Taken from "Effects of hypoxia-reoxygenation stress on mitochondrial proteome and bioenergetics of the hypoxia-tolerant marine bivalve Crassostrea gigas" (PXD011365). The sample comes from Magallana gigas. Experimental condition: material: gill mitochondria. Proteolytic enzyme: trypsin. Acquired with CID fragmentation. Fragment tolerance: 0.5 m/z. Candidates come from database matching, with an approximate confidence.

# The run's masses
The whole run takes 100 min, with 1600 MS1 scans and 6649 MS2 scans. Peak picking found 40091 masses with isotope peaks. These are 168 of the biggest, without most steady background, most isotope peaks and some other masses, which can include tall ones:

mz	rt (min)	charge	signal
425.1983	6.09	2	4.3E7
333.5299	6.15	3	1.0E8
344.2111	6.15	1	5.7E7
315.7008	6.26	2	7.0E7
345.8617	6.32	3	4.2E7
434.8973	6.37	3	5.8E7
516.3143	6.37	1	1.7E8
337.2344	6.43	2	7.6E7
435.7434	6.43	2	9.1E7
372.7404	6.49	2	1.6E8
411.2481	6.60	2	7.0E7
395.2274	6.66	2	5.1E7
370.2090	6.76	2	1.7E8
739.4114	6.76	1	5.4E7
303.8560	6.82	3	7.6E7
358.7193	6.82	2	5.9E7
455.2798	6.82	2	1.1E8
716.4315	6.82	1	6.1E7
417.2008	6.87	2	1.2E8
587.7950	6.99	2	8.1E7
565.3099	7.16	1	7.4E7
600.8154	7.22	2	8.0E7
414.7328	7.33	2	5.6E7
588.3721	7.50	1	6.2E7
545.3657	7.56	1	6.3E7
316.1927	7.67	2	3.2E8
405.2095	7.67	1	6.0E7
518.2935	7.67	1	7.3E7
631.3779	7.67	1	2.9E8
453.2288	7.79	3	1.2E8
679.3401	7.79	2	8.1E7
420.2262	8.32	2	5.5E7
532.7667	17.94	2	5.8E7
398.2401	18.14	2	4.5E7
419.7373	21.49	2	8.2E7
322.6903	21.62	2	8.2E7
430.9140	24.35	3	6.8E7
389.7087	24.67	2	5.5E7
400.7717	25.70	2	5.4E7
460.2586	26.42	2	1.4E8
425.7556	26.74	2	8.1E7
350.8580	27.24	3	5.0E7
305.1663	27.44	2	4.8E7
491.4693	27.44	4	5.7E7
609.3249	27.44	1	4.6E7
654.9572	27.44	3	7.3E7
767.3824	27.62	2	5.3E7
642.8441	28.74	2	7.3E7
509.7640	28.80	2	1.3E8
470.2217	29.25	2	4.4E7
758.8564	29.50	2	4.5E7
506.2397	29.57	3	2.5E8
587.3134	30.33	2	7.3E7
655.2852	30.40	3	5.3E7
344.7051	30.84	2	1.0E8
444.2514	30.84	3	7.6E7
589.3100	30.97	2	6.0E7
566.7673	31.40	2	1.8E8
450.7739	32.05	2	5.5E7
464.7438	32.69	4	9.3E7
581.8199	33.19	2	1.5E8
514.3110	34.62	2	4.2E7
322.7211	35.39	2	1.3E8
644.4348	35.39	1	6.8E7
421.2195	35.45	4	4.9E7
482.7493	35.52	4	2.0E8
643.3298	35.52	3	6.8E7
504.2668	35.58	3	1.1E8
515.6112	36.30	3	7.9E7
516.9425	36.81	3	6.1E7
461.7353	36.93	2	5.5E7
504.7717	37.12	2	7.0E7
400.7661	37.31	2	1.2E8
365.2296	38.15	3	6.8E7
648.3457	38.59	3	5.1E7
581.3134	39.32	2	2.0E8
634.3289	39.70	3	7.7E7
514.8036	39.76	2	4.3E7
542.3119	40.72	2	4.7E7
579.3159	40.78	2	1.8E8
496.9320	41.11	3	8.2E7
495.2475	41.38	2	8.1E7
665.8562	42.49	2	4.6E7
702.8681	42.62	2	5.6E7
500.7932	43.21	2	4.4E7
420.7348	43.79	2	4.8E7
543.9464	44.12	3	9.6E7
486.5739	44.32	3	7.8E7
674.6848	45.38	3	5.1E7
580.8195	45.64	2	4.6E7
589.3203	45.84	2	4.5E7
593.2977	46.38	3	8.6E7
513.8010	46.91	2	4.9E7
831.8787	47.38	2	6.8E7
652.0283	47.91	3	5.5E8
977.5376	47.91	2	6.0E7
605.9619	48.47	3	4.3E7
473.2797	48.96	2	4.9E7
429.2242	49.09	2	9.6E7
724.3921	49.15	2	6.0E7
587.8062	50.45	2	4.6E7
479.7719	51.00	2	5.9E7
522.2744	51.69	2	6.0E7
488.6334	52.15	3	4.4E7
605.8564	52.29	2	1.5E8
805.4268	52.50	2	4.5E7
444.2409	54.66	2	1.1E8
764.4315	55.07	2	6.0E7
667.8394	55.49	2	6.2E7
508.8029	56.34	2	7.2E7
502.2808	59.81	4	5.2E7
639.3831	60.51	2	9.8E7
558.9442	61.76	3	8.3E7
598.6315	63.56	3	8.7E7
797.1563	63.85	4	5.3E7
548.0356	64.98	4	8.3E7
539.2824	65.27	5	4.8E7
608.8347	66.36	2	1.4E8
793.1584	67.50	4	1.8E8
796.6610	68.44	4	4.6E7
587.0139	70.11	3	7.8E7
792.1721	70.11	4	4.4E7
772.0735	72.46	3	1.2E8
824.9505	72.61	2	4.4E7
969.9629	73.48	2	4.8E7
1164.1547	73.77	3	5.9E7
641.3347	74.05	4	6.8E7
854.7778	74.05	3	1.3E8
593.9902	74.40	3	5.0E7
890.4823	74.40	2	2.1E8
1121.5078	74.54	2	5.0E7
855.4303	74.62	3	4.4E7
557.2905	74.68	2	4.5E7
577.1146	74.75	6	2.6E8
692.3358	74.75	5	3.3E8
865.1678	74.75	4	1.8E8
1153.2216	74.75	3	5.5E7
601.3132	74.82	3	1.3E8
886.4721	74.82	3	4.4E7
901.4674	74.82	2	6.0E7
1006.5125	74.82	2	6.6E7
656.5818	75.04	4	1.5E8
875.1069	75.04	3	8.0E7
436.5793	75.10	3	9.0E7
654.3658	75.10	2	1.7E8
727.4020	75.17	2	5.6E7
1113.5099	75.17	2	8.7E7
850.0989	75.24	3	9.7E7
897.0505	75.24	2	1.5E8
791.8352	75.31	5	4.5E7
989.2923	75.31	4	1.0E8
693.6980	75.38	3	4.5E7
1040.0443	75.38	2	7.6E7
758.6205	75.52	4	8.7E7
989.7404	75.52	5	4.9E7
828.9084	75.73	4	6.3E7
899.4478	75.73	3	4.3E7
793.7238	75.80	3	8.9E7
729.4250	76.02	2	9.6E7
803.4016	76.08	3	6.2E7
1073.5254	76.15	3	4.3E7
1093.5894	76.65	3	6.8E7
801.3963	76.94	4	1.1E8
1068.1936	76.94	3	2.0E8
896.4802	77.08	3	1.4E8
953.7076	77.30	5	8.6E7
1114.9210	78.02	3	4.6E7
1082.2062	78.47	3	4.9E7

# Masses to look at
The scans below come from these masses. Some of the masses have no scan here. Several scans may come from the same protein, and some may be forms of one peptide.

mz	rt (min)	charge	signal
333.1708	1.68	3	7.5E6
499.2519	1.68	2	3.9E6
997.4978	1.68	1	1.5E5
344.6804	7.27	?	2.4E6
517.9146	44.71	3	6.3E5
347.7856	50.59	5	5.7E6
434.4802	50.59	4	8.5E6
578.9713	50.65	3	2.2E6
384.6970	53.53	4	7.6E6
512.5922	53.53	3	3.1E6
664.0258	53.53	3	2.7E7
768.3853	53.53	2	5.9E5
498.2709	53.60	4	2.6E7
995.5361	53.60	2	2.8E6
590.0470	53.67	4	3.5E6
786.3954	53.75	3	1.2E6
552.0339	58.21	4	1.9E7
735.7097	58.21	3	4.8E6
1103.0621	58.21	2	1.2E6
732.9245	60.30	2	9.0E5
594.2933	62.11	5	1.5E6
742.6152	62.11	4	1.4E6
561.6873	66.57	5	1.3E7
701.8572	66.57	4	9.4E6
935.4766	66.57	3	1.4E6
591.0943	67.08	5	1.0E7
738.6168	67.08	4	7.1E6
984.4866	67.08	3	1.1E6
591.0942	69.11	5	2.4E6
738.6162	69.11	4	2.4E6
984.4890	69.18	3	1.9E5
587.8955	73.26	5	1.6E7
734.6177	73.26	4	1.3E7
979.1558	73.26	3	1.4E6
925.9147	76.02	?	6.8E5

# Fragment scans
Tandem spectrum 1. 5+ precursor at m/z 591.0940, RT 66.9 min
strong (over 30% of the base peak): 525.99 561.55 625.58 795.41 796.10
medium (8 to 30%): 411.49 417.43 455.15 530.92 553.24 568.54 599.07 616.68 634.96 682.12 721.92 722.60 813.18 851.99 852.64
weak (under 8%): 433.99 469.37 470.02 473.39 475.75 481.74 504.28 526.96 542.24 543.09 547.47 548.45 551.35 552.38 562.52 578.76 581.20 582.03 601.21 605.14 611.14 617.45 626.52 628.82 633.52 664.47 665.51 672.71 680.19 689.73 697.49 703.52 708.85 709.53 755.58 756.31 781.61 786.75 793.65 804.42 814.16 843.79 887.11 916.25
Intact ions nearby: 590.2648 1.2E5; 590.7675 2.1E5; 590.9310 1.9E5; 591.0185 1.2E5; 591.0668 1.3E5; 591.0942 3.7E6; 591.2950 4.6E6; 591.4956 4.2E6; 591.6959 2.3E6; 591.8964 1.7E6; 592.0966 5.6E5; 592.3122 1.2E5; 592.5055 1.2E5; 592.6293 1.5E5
Rank 1: NVKPEHYLNTMDFLQAIRETQEKM[Oxidation] (99%)
Protein: Isocitrate dehydrogenase [NADP] (A0A8W8N8J8, Magallana gigas)
Marked peaks: 625.58 is y10 2+; 795.41 is b13 2+; 561.55 is y9 2+; 525.99 is y8 2+; 813.18 is y13 2+; 568.54 is b14 3+ or b5; 634.96 is b16 3+; 721.92 is b12 2+; 599.07 is b10 2+; 682.12 is y11 2+; 530.92 is b13 3+; 851.99 is b14 2+; 755.58 is y12 2+

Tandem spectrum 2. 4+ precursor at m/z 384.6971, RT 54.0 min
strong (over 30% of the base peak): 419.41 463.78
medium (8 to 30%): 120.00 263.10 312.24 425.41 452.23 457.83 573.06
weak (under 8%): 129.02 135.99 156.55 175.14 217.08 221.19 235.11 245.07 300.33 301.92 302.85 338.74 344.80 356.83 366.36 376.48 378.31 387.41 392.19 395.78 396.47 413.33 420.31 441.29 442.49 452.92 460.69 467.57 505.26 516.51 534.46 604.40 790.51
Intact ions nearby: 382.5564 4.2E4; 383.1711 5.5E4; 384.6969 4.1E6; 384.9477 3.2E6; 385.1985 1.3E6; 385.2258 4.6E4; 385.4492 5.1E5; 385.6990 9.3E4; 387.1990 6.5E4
Rank 1: FDELKIWYEHR (99%)
Protein: Isocitrate dehydrogenase [NADP] (A0A8W8N8J8, Magallana gigas)
Marked peaks: 463.78 is y10 3+; 419.41 is y9-H2O 3+; 452.23 is y6 2+; 573.06 is y8 2+; 457.83 is b7-H2O 2+ or y10-H2O 3+; 120.00 is imm F; 425.41 is y9 3+; 312.24 is y2; 263.10 is b2; 441.29 is y3; 516.51 is y7 2+; 301.92 is y6 3+; 604.40 is y4; 395.78 is y5 2+; 235.11 is a2; 245.07 is b2-H2O; 442.49 is y3 isotope

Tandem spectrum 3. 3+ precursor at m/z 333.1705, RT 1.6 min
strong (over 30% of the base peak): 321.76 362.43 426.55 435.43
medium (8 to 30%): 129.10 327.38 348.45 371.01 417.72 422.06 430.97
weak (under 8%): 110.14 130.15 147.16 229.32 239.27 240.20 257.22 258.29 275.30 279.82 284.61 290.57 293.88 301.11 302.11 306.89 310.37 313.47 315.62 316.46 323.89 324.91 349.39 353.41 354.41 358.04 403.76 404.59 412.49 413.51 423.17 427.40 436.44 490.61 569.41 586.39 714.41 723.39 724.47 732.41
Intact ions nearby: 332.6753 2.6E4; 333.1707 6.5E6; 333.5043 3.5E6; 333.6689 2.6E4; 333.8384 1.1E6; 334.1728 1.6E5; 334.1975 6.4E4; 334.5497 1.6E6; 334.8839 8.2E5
Rank 1: HYREHQK (99%)
Protein: Isocitrate dehydrogenase [NADP] (A0A8W8N8J8, Magallana gigas)
Marked peaks: 426.55 is b6 2+; 362.43 is b5 2+; 327.38 is parent-H2O 3+; 430.97 is y6 2+; 129.10 is y1-H2O; 422.06 is y6-H2O 2+ or y6-NH3 2+; 293.88 is b4 2+; 147.16 is y1; 723.39 is b5; 301.11 is b2; 586.39 is b4; 257.22 is y2-H2O; 275.30 is y2; 724.47 is b5 isotope

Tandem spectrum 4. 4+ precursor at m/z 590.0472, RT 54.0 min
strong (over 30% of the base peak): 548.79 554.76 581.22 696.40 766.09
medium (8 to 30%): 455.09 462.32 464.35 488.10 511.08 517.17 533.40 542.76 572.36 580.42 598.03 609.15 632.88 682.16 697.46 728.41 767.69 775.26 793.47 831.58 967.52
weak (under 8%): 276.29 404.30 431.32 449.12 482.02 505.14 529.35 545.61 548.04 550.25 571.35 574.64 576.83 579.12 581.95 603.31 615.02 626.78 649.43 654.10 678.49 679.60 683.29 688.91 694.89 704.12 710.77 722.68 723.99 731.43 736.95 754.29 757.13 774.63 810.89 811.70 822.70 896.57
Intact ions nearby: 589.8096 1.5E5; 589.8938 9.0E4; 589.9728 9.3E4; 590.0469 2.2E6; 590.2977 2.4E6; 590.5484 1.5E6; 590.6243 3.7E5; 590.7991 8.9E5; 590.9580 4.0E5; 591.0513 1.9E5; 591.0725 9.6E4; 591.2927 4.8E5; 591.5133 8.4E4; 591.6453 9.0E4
Rank 1: EHQKGNPTSTNPVASIYAWTR (99%)
Protein: Isocitrate dehydrogenase [NADP] (A0A8W8N8J8, Magallana gigas)
Marked peaks: 696.40 is y5; 766.09 is b15-H2O 2+; 554.76 is b16 3+; 632.88 is b18 3+; 831.58 is b16 2+; 609.15 is b17 3+; 580.42 is b5; 775.26 is b15 2+ or y14-H2O 2+; 464.35 is b13 3+; 462.32 is y3; 697.46 is y5 isotope; 488.10 is b14 3+; 533.40 is y4; 598.03 is b11 2+; 967.52 is y8; 517.17 is b15 3+; 731.43 is b14 2+; 678.49 is y5-H2O; 896.57 is y7; 276.29 is y2

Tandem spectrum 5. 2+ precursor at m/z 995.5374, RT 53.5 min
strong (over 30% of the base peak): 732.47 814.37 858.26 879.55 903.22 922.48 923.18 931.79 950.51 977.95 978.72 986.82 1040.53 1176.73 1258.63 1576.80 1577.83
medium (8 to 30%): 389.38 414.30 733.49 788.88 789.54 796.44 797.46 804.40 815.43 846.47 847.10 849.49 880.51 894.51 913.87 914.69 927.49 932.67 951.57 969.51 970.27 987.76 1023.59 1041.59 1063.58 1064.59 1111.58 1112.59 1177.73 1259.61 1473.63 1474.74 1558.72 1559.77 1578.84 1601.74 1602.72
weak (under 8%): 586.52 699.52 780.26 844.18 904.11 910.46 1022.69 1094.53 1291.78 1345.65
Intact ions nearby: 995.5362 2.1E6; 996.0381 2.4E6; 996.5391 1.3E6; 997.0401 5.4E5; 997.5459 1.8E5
Rank 1: GKLDGNNDLIAFSQKLEK (99%)
Protein: Isocitrate dehydrogenase [NADP] (A0A8W8N8J8, Magallana gigas)
Marked peaks: 986.82 is parent-H2O 2+; 950.51 is y8; 1576.80 is y14; 922.48 is b17 2+; 1040.53 is b10; 1176.73 is y10; 903.22 is y16 2+; 814.37 is b8; 732.47 is y6; 1577.83 is y14 isotope; 1258.63 is b12; 858.26 is b16 2+; 879.55 is y7; 414.30 is b4; 951.57 is y8 isotope; 1063.58 is y9; 1111.58 is b11; 1177.73 is y10 isotope; 1041.59 is b10 isotope; 1259.61 is b12 isotope; 788.88 is y14 2+; 733.49 is y6 isotope; 1559.77 is y14-NH3; 1023.59 is b10-NH3; 927.49 is b9; 815.43 is b8 isotope; 846.47 is y15 2+; 1601.74 is b15; 880.51 is y7 isotope; 1473.63 is b14; 1474.74 is b14 isotope; 1602.72 is b15 isotope; 389.38 is y3; 1112.59 is b11 isotope; 1064.59 is y9 isotope; 797.46 is b8-NH3; 796.44 is b8-H2O; 1094.53 is b11-NH3; 1291.78 is y11; 1345.65 is b13; 699.52 is b7; 910.46 is b9-NH3; 1022.69 is b10-H2O

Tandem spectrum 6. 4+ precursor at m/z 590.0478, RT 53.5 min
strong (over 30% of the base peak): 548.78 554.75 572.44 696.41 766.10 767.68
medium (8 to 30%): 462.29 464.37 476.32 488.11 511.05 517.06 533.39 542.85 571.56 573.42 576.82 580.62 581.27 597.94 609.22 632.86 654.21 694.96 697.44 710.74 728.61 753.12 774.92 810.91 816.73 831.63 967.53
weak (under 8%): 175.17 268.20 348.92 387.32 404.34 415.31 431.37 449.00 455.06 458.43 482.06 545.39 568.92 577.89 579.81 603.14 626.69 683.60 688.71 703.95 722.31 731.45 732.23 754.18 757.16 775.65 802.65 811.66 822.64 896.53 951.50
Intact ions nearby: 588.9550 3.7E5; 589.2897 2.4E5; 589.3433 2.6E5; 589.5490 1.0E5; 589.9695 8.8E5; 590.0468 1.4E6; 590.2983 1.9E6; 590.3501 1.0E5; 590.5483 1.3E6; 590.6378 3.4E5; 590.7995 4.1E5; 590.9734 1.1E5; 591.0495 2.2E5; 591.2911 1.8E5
The same precursor as scan 4. The peaks in common include scan 4's b16 3+, b17 3+, b18 3+, y3, y4, y5, y7 and y8.
Rank 1: EHQKGNPTSTNPVASIYAWTR (99%)
Protein: Isocitrate dehydrogenase [NADP] (A0A8W8N8J8, Magallana gigas)
Marked peaks: 696.41 is y5; 554.75 is b16 3+; 766.10 is b15-H2O 2+; 632.86 is b18 3+; 609.22 is b17 3+; 774.92 is b15 2+ or y14-H2O 2+; 488.11 is b14 3+; 697.44 is y5 isotope; 728.61 is b20 3+; 831.63 is b16 2+; 462.29 is y3; 597.94 is b11 2+; 533.39 is y4; 464.37 is b13 3+; 694.96 is b19 3+; 967.53 is y8; 731.45 is b14 2+; 175.17 is y1; 449.00 is y7 2+; 348.92 is y5 2+; 896.53 is y7

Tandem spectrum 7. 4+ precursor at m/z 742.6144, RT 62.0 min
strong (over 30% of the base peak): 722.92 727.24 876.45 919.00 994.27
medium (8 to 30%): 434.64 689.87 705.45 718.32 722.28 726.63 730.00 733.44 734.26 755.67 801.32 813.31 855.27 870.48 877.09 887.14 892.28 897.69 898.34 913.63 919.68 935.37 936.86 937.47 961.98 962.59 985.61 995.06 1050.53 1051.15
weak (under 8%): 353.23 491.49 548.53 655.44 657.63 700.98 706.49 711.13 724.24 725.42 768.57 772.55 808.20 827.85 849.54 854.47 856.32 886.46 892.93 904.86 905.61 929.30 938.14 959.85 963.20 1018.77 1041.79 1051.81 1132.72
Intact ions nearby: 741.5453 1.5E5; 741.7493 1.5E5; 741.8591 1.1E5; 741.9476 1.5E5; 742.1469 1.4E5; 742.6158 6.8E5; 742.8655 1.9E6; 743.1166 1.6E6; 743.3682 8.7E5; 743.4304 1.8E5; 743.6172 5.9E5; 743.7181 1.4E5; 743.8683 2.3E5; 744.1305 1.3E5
Rank 1: NVKPEHYLNTM[Oxidation]DFLQAIRETQEKM[Oxidation] (99%)
Protein: Isocitrate dehydrogenase [NADP] (A0A8W8N8J8, Magallana gigas)
Marked peaks: 994.27 is y16 2+; 876.45 is y21 3+; 919.00 is y22 3+; 730.00 is b12 2+ or b18 3+; 705.45 is b6; 1050.53 is y8 or y17 2+; 813.31 is y13 2+; 892.28 is b22 3+; 434.64 is b7 2+; 755.67 is y12 2+; 936.86 is y15 2+; 937.47 is y7; 706.49 is b6 isotope; 548.53 is b9 2+; 886.46 is y14 2+; 491.49 is b8 2+; 353.23 is b6 2+

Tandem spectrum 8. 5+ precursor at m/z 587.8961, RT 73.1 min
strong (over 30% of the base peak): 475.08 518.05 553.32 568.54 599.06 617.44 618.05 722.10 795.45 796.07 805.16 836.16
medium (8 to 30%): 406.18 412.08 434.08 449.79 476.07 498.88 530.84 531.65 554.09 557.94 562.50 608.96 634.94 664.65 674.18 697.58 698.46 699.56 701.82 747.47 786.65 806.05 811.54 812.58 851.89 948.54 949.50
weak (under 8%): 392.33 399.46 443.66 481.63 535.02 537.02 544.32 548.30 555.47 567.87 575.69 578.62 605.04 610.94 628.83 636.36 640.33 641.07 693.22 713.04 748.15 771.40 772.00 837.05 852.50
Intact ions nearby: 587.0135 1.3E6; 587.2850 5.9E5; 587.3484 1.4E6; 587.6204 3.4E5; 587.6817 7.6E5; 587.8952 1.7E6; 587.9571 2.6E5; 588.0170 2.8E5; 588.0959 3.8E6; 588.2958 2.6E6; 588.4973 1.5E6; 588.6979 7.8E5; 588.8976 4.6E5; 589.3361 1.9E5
Compared with scan 1, the neutral mass is about 15.99 Da lighter. Recurring here: scan 1's b10 2+, b12 2+, b13 2+, b14 2+ and b16 3+. Shifted by that mass, divided by the ion's charge: scan 1's y8 2+ to 518.05, y9 2+ to 553.32, y10 2+ to 617.44, y13 2+ to 805.16.
Rank 1: NVKPEHYLNTMDFLQAIRETQEKM (90%)
Protein: Isocitrate dehydrogenase [NADP] (A0A8W8N8J8, Magallana gigas)
Marked peaks: 805.16 is y13 2+; 617.44 is y10 2+; 795.45 is b13 2+; 553.32 is y9 2+; 599.06 is b10 2+; 722.10 is b12 2+; 518.05 is y8 2+; 568.54 is b14 3+ or b5; 634.94 is b16 3+; 664.65 is b11 2+; 498.88 is y12 3+; 851.89 is b14 2+; 548.30 is b9 2+; 636.36 is y5

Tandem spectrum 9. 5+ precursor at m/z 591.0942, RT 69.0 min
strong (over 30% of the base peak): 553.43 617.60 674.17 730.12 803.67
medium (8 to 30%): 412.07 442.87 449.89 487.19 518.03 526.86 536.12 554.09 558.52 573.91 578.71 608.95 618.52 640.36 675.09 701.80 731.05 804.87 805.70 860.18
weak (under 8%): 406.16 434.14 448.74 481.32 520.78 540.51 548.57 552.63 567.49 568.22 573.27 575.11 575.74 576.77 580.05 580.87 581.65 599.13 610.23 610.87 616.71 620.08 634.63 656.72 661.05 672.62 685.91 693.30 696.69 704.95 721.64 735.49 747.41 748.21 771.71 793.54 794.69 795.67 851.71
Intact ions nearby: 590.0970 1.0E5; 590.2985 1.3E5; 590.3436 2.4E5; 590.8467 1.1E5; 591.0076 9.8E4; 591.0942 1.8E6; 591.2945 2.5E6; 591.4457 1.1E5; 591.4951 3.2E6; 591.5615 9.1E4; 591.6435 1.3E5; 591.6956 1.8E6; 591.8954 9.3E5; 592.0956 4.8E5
Against scan 8, this peptide measures about 15.99 Da heavier. Recurring here: scan 8's y9 2+ and y10 2+. Shifted by that mass, divided by the ion's charge: that scan's b12 2+ to 730.12, b13 2+ to 803.67, b14 2+ to 860.18.
Rank 1: NVKPEHYLNTM[Oxidation]DFLQAIRETQEKM (90%)
Protein: Isocitrate dehydrogenase [NADP] (A0A8W8N8J8, Magallana gigas)
Marked peaks: 617.60 is y10 2+; 674.17 is y11 2+; 803.67 is b13 2+; 730.12 is b12 2+; 553.43 is y9 2+; 536.12 is b13 3+; 573.91 is b14 3+; 518.03 is y8 2+ or y4-NH3; 487.19 is b12 3+; 860.18 is b14 2+; 568.22 is b5

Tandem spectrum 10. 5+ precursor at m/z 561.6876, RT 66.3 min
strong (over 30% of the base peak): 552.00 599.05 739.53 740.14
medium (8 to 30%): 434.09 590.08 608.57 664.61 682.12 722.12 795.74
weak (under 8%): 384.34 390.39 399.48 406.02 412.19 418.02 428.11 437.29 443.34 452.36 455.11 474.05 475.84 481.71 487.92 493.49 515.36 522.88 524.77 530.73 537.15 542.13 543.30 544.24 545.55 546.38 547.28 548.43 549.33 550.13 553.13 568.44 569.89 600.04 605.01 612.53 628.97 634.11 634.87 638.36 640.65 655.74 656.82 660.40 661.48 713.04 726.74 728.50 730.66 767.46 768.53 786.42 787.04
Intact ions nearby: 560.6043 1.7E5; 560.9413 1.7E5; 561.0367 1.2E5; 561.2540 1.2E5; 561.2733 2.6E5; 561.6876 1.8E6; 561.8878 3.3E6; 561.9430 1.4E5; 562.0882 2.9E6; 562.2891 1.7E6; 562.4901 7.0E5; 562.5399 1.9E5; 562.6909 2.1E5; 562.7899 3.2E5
Compared with scan 8, the neutral mass is about 131.04 Da lighter. Shared peaks include scan 8's b10 2+, b11 2+ and b12 2+. Shifted by that mass, divided by the ion's charge: scan 8's y10 2+ to 552.00 (y9 2+ here), y13 2+ to 739.53 (y12 2+ here).
Rank 1: NVKPEHYLNTMDFLQAIRETQEK (99%)
Protein: Isocitrate dehydrogenase [NADP] (A0A8W8N8J8, Magallana gigas)
Marked peaks: 739.53 is y12 2+; 599.05 is b10 2+; 552.00 is y9 2+; 682.12 is y11 2+; 722.12 is b12 2+; 608.57 is y10 2+; 664.61 is b11 2+

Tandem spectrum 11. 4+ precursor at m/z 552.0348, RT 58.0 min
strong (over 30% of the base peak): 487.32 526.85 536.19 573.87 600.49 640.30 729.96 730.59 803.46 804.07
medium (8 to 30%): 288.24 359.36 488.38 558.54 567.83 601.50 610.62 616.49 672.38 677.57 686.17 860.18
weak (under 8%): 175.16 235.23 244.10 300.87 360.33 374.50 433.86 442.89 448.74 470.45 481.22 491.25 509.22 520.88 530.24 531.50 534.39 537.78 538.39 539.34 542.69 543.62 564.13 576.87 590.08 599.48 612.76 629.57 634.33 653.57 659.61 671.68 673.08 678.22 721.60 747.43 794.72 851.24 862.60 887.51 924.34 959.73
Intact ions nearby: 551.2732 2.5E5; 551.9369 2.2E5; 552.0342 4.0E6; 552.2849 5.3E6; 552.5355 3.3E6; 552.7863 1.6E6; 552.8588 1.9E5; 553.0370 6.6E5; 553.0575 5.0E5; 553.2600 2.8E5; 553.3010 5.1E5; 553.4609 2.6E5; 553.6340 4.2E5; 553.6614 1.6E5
Relative to scan 9, the neutral mass is about 746.32 Da lighter. Recurring here: that scan's b12 2+, b13 2+, b13 3+, b14 2+ and b14 3+.
Rank 1: NVKPEHYLNTM[Oxidation]DFLQAIR (99%)
Protein: Isocitrate dehydrogenase [NADP] (A0A8W8N8J8, Magallana gigas)
Marked peaks: 487.32 is y4; 803.46 is b13 2+; 729.96 is b12 2+; 573.87 is b14 3+; 536.19 is b13 3+; 640.30 is b16 3+; 600.49 is y5; 359.36 is y3; 860.18 is b14 2+; 488.38 is y4 isotope; 601.50 is y5 isotope; 288.24 is y2; 672.38 is b11 2+; 862.60 is y7; 959.73 is b16 2+; 747.43 is y6; 175.16 is y1; 360.33 is y3 isotope

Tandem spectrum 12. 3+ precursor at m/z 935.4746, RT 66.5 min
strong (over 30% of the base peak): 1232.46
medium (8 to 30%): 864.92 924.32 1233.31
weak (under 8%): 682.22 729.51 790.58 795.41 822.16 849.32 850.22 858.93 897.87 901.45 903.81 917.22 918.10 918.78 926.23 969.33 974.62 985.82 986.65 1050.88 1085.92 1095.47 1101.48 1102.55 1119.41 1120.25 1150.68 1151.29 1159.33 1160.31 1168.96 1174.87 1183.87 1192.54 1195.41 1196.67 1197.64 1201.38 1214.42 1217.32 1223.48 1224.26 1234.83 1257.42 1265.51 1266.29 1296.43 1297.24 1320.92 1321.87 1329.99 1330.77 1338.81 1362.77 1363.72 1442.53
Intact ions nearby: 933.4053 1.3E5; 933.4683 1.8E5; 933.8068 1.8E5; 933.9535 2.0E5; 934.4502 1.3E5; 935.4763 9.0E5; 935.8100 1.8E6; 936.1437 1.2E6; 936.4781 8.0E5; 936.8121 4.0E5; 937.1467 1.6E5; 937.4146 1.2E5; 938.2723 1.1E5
Rank 1: NVKPEHYLNTMDFLQAIRETQEK (99%)
Protein: Isocitrate dehydrogenase [NADP] (A0A8W8N8J8, Magallana gigas)
Marked peaks: 1232.46 is y20 2+; 864.92 is y21 3+; 1119.41 is y18 2+; 1296.43 is y21 2+; 1050.88 is y17 2+; 1329.99 is b22 2+; 682.22 is y11 2+; 969.33 is y16 2+; 1183.87 is y19 2+

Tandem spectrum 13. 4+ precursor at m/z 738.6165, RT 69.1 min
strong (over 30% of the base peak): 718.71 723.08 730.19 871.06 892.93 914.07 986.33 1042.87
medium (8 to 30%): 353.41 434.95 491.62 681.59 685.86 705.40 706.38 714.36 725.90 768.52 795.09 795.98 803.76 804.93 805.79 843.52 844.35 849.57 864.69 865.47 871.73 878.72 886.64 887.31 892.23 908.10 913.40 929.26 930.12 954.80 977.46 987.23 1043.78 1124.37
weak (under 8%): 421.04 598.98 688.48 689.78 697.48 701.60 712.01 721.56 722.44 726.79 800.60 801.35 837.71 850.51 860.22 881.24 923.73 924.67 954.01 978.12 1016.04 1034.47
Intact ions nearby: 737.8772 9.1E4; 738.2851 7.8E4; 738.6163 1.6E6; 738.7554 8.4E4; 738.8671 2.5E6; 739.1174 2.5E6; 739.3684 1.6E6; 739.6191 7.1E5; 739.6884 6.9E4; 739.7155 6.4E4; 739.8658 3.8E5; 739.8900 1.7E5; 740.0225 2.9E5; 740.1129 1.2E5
Same neutral mass as scan 9, at another charge and at about the same time. Shared peaks include scan 9's b12 2+, b13 2+ and b14 2+.
Rank 1: NVKPEHYLNTM[Oxidation]DFLQAIRETQEKM (95%)
Protein: Isocitrate dehydrogenase [NADP] (A0A8W8N8J8, Magallana gigas)
Marked peaks: 986.33 is y16 2+; 871.06 is y21 3+; 730.19 is b12 2+; 1042.87 is y17 2+; 929.26 is y15 2+; 705.40 is b6; 878.72 is y14 2+; 1124.37 is y18 2+; 434.95 is b7 2+; 892.23 is b22 3+; 804.93 is y13 2+; 803.76 is b13 2+; 353.41 is b6 2+; 598.98 is b10 2+; 860.22 is b14 2+; 688.48 is b6-NH3; 1016.04 is b17 2+; 1034.47 is y8

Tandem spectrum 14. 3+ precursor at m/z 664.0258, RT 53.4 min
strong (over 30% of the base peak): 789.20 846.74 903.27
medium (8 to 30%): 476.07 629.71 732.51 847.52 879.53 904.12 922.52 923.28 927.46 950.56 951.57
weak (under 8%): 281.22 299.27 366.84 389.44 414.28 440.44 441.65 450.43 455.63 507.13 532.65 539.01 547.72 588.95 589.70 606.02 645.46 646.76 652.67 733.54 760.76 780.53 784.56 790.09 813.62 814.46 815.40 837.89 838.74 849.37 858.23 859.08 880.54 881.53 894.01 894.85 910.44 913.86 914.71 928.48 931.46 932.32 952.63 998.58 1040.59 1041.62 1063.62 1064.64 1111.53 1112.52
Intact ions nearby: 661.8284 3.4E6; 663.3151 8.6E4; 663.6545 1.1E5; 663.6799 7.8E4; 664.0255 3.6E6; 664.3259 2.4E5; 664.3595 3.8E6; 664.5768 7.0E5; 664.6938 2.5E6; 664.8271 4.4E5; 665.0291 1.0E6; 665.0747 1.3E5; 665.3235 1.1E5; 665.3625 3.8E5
Same neutral mass as scan 5, in a different charge state and at about the same time. The peaks in common include that scan's b17 2+, y6, y7, y8, y9, y14 2+, y15 2+ and y16 2+.
Rank 1: GKLDGNNDLIAFSQKLEK (99%)
Protein: Isocitrate dehydrogenase [NADP] (A0A8W8N8J8, Magallana gigas)
Marked peaks: 903.27 is y16 2+; 846.74 is y15 2+; 789.20 is y14 2+; 629.71 is b12 2+; 950.56 is y8; 732.51 is y6; 879.53 is y7; 927.46 is b9; 922.52 is b17 2+; 951.57 is y8 isotope; 476.07 is y8 2+; 1040.59 is b10; 858.23 is b16 2+; 645.46 is y5; 880.54 is y7 isotope; 414.28 is b4; 894.01 is y16-H2O 2+; 928.48 is b9 isotope; 1063.62 is y9; 440.44 is y7 2+; 733.54 is y6 isotope; 588.95 is y10 2+; 281.22 is b3-H2O; 1111.53 is b11; 299.27 is b3; 1112.52 is b11 isotope; 1064.64 is y9 isotope; 1041.62 is b10 isotope

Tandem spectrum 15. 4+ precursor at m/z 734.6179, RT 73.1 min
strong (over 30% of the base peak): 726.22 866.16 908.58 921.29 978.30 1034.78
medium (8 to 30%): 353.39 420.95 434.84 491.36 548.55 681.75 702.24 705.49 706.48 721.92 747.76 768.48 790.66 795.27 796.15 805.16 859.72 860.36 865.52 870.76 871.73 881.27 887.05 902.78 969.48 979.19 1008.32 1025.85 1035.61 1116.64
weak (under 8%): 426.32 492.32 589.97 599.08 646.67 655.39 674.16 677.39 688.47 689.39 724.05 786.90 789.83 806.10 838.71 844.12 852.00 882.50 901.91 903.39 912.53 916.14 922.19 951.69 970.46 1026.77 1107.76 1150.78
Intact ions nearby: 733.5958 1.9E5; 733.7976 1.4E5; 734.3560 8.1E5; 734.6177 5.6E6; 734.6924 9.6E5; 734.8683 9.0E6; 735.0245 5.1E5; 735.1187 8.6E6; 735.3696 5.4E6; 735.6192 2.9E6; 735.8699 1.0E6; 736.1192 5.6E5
The same neutral mass as scan 8, at another charge and at about the same time. Recurring here: that scan's b9 2+, b10 2+, b12 2+, b14 2+ and y13 2+.
Rank 1: NVKPEHYLNTMDFLQAIRETQEKM (99%)
Protein: Isocitrate dehydrogenase [NADP] (A0A8W8N8J8, Magallana gigas)
Marked peaks: 978.30 is y16 2+; 908.58 is y22 3+; 1034.78 is y17 2+ or y8; 921.29 is y15 2+; 870.76 is y14 2+; 721.92 is b12 2+; 805.16 is y13 2+; 705.49 is b6; 434.84 is b7 2+; 887.05 is b22 3+; 353.39 is b6 2+; 491.36 is b8 2+; 1008.32 is b17 2+; 747.76 is y12 2+; 706.48 is b6 isotope; 548.55 is b9 2+; 599.08 is b10 2+; 688.47 is b6-NH3; 852.00 is b14 2+; 916.14 is b15 2+; 951.69 is b16 2+; 1150.78 is b19 2+; 674.16 is y11 2+

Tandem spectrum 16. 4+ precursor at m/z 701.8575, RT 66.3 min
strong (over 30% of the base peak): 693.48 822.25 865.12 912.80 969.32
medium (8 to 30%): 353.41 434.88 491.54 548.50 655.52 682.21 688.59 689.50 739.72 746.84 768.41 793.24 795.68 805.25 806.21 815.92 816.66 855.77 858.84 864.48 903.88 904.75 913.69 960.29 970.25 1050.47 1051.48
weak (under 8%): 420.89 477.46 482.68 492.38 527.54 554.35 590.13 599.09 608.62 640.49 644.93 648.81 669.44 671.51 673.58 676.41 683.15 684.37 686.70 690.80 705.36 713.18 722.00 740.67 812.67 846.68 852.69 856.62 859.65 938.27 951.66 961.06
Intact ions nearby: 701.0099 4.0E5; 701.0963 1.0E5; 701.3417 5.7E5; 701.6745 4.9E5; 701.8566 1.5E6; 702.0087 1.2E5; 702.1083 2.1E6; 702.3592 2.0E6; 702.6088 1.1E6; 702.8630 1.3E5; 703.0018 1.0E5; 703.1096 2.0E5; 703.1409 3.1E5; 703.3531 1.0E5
Same neutral mass as scan 10, in a different charge state and at about the same time. Recurring here: scan 10's b12 2+, y11 2+ and y12 2+.
Rank 1: NVKPEHYLNTMDFLQAIRETQEK (99%)
Protein: Isocitrate dehydrogenase [NADP] (A0A8W8N8J8, Magallana gigas)
Marked peaks: 912.80 is y15 2+; 969.32 is y16 2+; 739.72 is y12 2+; 805.25 is y13 2+; 855.77 is y14 2+; 682.21 is y11 2+; 434.88 is b7 2+; 353.41 is b6 2+; 1050.47 is y17 2+; 548.50 is b9 2+; 491.54 is b8 2+; 655.52 is b11-H2O 2+; 705.36 is b6; 722.00 is b12 2+; 951.66 is b16 2+

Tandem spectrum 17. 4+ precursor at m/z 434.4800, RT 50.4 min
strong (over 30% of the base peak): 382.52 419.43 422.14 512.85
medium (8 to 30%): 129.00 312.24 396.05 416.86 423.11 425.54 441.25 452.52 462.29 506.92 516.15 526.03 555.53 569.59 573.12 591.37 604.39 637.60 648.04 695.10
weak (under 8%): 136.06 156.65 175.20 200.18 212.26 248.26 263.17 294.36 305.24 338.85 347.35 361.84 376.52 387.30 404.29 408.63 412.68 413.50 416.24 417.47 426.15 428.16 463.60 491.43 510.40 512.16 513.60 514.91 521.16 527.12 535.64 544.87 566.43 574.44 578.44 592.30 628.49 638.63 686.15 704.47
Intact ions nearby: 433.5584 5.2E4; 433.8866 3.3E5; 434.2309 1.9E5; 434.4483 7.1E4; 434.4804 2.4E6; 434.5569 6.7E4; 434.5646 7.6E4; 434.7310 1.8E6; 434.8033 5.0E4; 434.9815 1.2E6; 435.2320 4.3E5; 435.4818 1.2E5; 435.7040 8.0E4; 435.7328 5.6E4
Against scan 2, the neutral mass is about 199.13 Da heavier. The peaks in common include scan 2's y2, y3, y4, y6 2+, y7 2+, y8 2+ and y9 3+. Moved by the same mass: that scan's b2 to 462.29 (b4 here).
Rank 1: AKFDELKIWYEHR (99%)
Protein: Isocitrate dehydrogenase [NADP] (A0A8W8N8J8, Magallana gigas)
Marked peaks: 512.85 is y11 3+; 382.52 is y8 3+; 312.24 is y2; 637.60 is y9 2+; 695.10 is y10 2+; 591.37 is b5; 452.52 is y6 2+; 555.53 is y12 3+; 573.12 is y8 2+; 425.54 is y9 3+; 516.15 is y7 2+; 462.29 is b4; 648.04 is b10 2+; 604.39 is y4; 416.86 is b7 2+; 441.25 is y3; 200.18 is b2; 704.47 is b6; 566.43 is b9 2+; 175.20 is y1; 347.35 is b3; 592.30 is b5 isotope; 136.06 is imm Y

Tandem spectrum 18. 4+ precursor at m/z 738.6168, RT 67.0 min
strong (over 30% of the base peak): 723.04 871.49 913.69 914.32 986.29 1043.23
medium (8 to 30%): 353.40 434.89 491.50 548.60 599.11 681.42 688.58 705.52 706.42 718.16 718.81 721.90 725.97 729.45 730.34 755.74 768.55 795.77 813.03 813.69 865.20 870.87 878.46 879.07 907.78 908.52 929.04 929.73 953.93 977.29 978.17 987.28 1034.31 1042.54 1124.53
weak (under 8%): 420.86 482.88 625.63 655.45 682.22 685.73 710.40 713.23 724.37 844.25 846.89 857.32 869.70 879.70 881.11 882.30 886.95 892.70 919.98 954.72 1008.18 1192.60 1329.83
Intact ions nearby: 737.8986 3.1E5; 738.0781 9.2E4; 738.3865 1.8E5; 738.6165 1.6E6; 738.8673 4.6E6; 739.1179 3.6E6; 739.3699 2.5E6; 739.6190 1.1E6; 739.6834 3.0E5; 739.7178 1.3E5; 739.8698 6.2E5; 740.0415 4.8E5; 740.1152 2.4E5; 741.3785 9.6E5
The same precursor as scan 13, but 2 min earlier. A modification may sit on another residue here, which would move the fragments between the two sites. The peaks in common include scan 13's b7 2+, b10 2+, y14 2+, y15 2+, y16 2+, y17 2+, y18 2+ and y21 3+.
Rank 1: NVKPEHYLNTMDFLQAIRETQEKM[Oxidation] (98%)
Protein: Isocitrate dehydrogenase [NADP] (A0A8W8N8J8, Magallana gigas)
Marked peaks: 986.29 is y16 2+; 913.69 is y22 3+; 870.87 is y21 3+; 878.46 is y14 2+; 1042.54 is y17 2+; 705.52 is b6; 929.04 is y15 2+; 813.03 is y13 2+; 795.77 is b13 2+ or y19 3+; 434.89 is b7 2+; 755.74 is y12 2+; 491.50 is b8 2+; 721.90 is b12 2+; 1124.53 is y18 2+; 599.11 is b10 2+; 706.42 is b6 isotope; 548.60 is b9 2+; 353.40 is b6 2+; 1329.83 is b22 2+; 919.98 is y15-H2O 2+; 1008.18 is b17 2+

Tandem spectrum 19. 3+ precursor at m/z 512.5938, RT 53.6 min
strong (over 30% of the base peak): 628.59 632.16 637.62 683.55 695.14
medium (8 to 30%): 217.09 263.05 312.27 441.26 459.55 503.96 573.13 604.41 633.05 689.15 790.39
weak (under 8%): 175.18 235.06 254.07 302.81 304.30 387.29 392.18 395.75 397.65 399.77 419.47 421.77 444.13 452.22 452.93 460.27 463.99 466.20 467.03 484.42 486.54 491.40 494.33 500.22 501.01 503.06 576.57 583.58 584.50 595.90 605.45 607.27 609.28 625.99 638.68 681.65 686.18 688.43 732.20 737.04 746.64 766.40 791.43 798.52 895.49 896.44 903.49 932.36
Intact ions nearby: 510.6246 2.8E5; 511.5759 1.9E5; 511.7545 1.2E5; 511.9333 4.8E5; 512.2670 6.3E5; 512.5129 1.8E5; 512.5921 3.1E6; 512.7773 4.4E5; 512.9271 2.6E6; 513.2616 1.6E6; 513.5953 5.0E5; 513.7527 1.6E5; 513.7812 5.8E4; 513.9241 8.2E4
The same neutral mass as scan 2, at another charge and at about the same time. The peaks in common include scan 2's b2, y2, y3, y4, y5 2+, y6 2+ and y8 2+.
Rank 1: FDELKIWYEHR (99%)
Protein: Isocitrate dehydrogenase [NADP] (A0A8W8N8J8, Magallana gigas)
Marked peaks: 637.62 is y9 2+; 695.14 is y10 2+; 628.59 is y9-H2O 2+; 573.13 is y8 2+; 604.41 is y4; 263.05 is b2; 441.26 is y3; 312.27 is y2; 790.39 is y5; 452.22 is y6 2+; 392.18 is b3; 395.75 is y5 2+; 605.45 is y4 isotope; 903.49 is y6; 791.43 is y5 isotope; 175.18 is y1

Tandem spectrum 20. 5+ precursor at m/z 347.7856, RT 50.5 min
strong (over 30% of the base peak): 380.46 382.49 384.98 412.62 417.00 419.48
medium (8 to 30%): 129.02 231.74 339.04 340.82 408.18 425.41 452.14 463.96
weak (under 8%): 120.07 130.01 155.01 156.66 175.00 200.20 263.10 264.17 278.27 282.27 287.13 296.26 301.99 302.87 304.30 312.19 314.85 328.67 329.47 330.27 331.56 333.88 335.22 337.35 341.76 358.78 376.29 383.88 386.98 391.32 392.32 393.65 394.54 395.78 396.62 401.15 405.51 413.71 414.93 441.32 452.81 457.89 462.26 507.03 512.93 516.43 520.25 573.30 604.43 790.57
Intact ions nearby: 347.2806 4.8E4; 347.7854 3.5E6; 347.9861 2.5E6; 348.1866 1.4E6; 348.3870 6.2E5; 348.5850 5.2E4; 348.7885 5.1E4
The same neutral mass as scan 17, in a different charge state and at about the same time. The peaks in common include scan 17's b7 2+, y1, y2, y3, y4, y6 2+, y8 3+ and y9 3+.
Rank 1: AKFDELKIWYEHR (99%)
Protein: Isocitrate dehydrogenase [NADP] (A0A8W8N8J8, Magallana gigas)
Marked peaks: 417.00 is b7 2+; 382.49 is y8 3+; 408.18 is b7-NH3 2+ or b7-H2O 2+; 231.74 is b4 2+; 425.41 is y9 3+; 463.96 is y10 3+; 452.14 is y6 2+; 120.07 is imm F; 200.20 is b2; 441.32 is y3; 312.19 is y2; 462.26 is b4; 604.43 is y4; 175.00 is y1

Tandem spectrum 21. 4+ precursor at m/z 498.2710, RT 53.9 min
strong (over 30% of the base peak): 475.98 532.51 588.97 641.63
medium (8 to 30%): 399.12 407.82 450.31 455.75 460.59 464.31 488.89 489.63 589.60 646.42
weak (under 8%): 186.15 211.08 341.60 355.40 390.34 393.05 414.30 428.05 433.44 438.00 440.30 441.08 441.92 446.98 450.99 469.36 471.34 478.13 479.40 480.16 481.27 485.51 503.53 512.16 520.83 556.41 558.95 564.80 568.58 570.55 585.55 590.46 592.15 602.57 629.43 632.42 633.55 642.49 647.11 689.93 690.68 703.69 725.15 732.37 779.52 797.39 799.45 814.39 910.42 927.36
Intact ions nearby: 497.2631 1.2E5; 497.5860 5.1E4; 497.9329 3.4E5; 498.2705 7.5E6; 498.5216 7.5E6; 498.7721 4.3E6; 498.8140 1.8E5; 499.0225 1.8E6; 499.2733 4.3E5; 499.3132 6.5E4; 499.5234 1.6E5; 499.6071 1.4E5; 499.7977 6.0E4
Same neutral mass as scan 14, at another charge. Recurring here: scan 14's b4, b9, y6, y8 2+ and y10 2+.
Rank 1: GKLDGNNDLIAFSQKLEK (99%)
Protein: Isocitrate dehydrogenase [NADP] (A0A8W8N8J8, Magallana gigas)
Marked peaks: 532.51 is y9 2+; 475.98 is y8 2+; 588.97 is y10 2+; 407.82 is b8 2+; 464.31 is b9 2+; 646.42 is y11 2+; 814.39 is b8; 186.15 is b2; 414.30 is b4; 732.37 is y6; 927.36 is b9

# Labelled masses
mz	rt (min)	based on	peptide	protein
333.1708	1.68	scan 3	HYREHQK	Isocitrate dehydrogenase [NADP] (A0A8W8N8J8)
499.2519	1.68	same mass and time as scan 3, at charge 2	HYREHQK	Isocitrate dehydrogenase [NADP] (A0A8W8N8J8)
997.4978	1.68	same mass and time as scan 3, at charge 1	HYREHQK	Isocitrate dehydrogenase [NADP] (A0A8W8N8J8)
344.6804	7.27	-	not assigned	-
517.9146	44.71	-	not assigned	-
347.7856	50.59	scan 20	AKFDELKIWYEHR	Isocitrate dehydrogenase [NADP] (A0A8W8N8J8)
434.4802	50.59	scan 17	AKFDELKIWYEHR	Isocitrate dehydrogenase [NADP] (A0A8W8N8J8)
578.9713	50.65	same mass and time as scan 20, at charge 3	AKFDELKIWYEHR	Isocitrate dehydrogenase [NADP] (A0A8W8N8J8)
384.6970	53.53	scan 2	FDELKIWYEHR	Isocitrate dehydrogenase [NADP] (A0A8W8N8J8)
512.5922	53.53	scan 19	FDELKIWYEHR	Isocitrate dehydrogenase [NADP] (A0A8W8N8J8)
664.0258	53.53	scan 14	GKLDGNNDLIAFSQKLEK	Isocitrate dehydrogenase [NADP] (A0A8W8N8J8)
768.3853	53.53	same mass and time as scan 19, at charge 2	FDELKIWYEHR	Isocitrate dehydrogenase [NADP] (A0A8W8N8J8)
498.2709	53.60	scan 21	GKLDGNNDLIAFSQKLEK	Isocitrate dehydrogenase [NADP] (A0A8W8N8J8)
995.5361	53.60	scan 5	GKLDGNNDLIAFSQKLEK	Isocitrate dehydrogenase [NADP] (A0A8W8N8J8)
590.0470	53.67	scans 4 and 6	EHQKGNPTSTNPVASIYAWTR	Isocitrate dehydrogenase [NADP] (A0A8W8N8J8)
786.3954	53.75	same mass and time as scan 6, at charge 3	EHQKGNPTSTNPVASIYAWTR	Isocitrate dehydrogenase [NADP] (A0A8W8N8J8)
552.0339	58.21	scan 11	NVKPEHYLNTM[Oxidation]DFLQAIR	Isocitrate dehydrogenase [NADP] (A0A8W8N8J8)
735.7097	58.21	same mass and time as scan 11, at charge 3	NVKPEHYLNTM[Oxidation]DFLQAIR	Isocitrate dehydrogenase [NADP] (A0A8W8N8J8)
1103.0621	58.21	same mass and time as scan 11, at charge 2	NVKPEHYLNTM[Oxidation]DFLQAIR	Isocitrate dehydrogenase [NADP] (A0A8W8N8J8)
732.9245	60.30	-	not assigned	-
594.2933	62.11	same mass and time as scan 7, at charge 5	NVKPEHYLNTM[Oxidation]DFLQAIRETQEKM[Oxidation]	Isocitrate dehydrogenase [NADP] (A0A8W8N8J8)
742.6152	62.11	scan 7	NVKPEHYLNTM[Oxidation]DFLQAIRETQEKM[Oxidation]	Isocitrate dehydrogenase [NADP] (A0A8W8N8J8)
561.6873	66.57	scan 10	NVKPEHYLNTMDFLQAIRETQEK	Isocitrate dehydrogenase [NADP] (A0A8W8N8J8)
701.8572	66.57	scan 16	NVKPEHYLNTMDFLQAIRETQEK	Isocitrate dehydrogenase [NADP] (A0A8W8N8J8)
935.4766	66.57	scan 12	NVKPEHYLNTMDFLQAIRETQEK	Isocitrate dehydrogenase [NADP] (A0A8W8N8J8)
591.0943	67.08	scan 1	NVKPEHYLNTMDFLQAIRETQEKM[Oxidation]	Isocitrate dehydrogenase [NADP] (A0A8W8N8J8)
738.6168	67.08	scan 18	NVKPEHYLNTMDFLQAIRETQEKM[Oxidation]	Isocitrate dehydrogenase [NADP] (A0A8W8N8J8)
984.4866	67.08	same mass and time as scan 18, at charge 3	NVKPEHYLNTMDFLQAIRETQEKM[Oxidation]	Isocitrate dehydrogenase [NADP] (A0A8W8N8J8)
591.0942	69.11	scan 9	NVKPEHYLNTM[Oxidation]DFLQAIRETQEKM	Isocitrate dehydrogenase [NADP] (A0A8W8N8J8)
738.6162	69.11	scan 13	NVKPEHYLNTM[Oxidation]DFLQAIRETQEKM	Isocitrate dehydrogenase [NADP] (A0A8W8N8J8)
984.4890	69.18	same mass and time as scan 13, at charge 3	NVKPEHYLNTM[Oxidation]DFLQAIRETQEKM	Isocitrate dehydrogenase [NADP] (A0A8W8N8J8)
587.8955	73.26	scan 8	NVKPEHYLNTMDFLQAIRETQEKM	Isocitrate dehydrogenase [NADP] (A0A8W8N8J8)
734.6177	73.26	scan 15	NVKPEHYLNTMDFLQAIRETQEKM	Isocitrate dehydrogenase [NADP] (A0A8W8N8J8)
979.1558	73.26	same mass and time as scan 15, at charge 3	NVKPEHYLNTMDFLQAIRETQEKM	Isocitrate dehydrogenase [NADP] (A0A8W8N8J8)
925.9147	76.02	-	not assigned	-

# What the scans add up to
- Scans 1, 2, 3, 4, 5, 6, 7, 8, 9, 10, 11, 12, 13, 14, 15, 16, 17, 18, 19, 20 and 21: 8 peptides of Isocitrate dehydrogenase [NADP] (A0A8W8N8J8, Magallana gigas). These scans cover residues 273-285, 351-374, 380-397 and 421-444 of its 444 residues.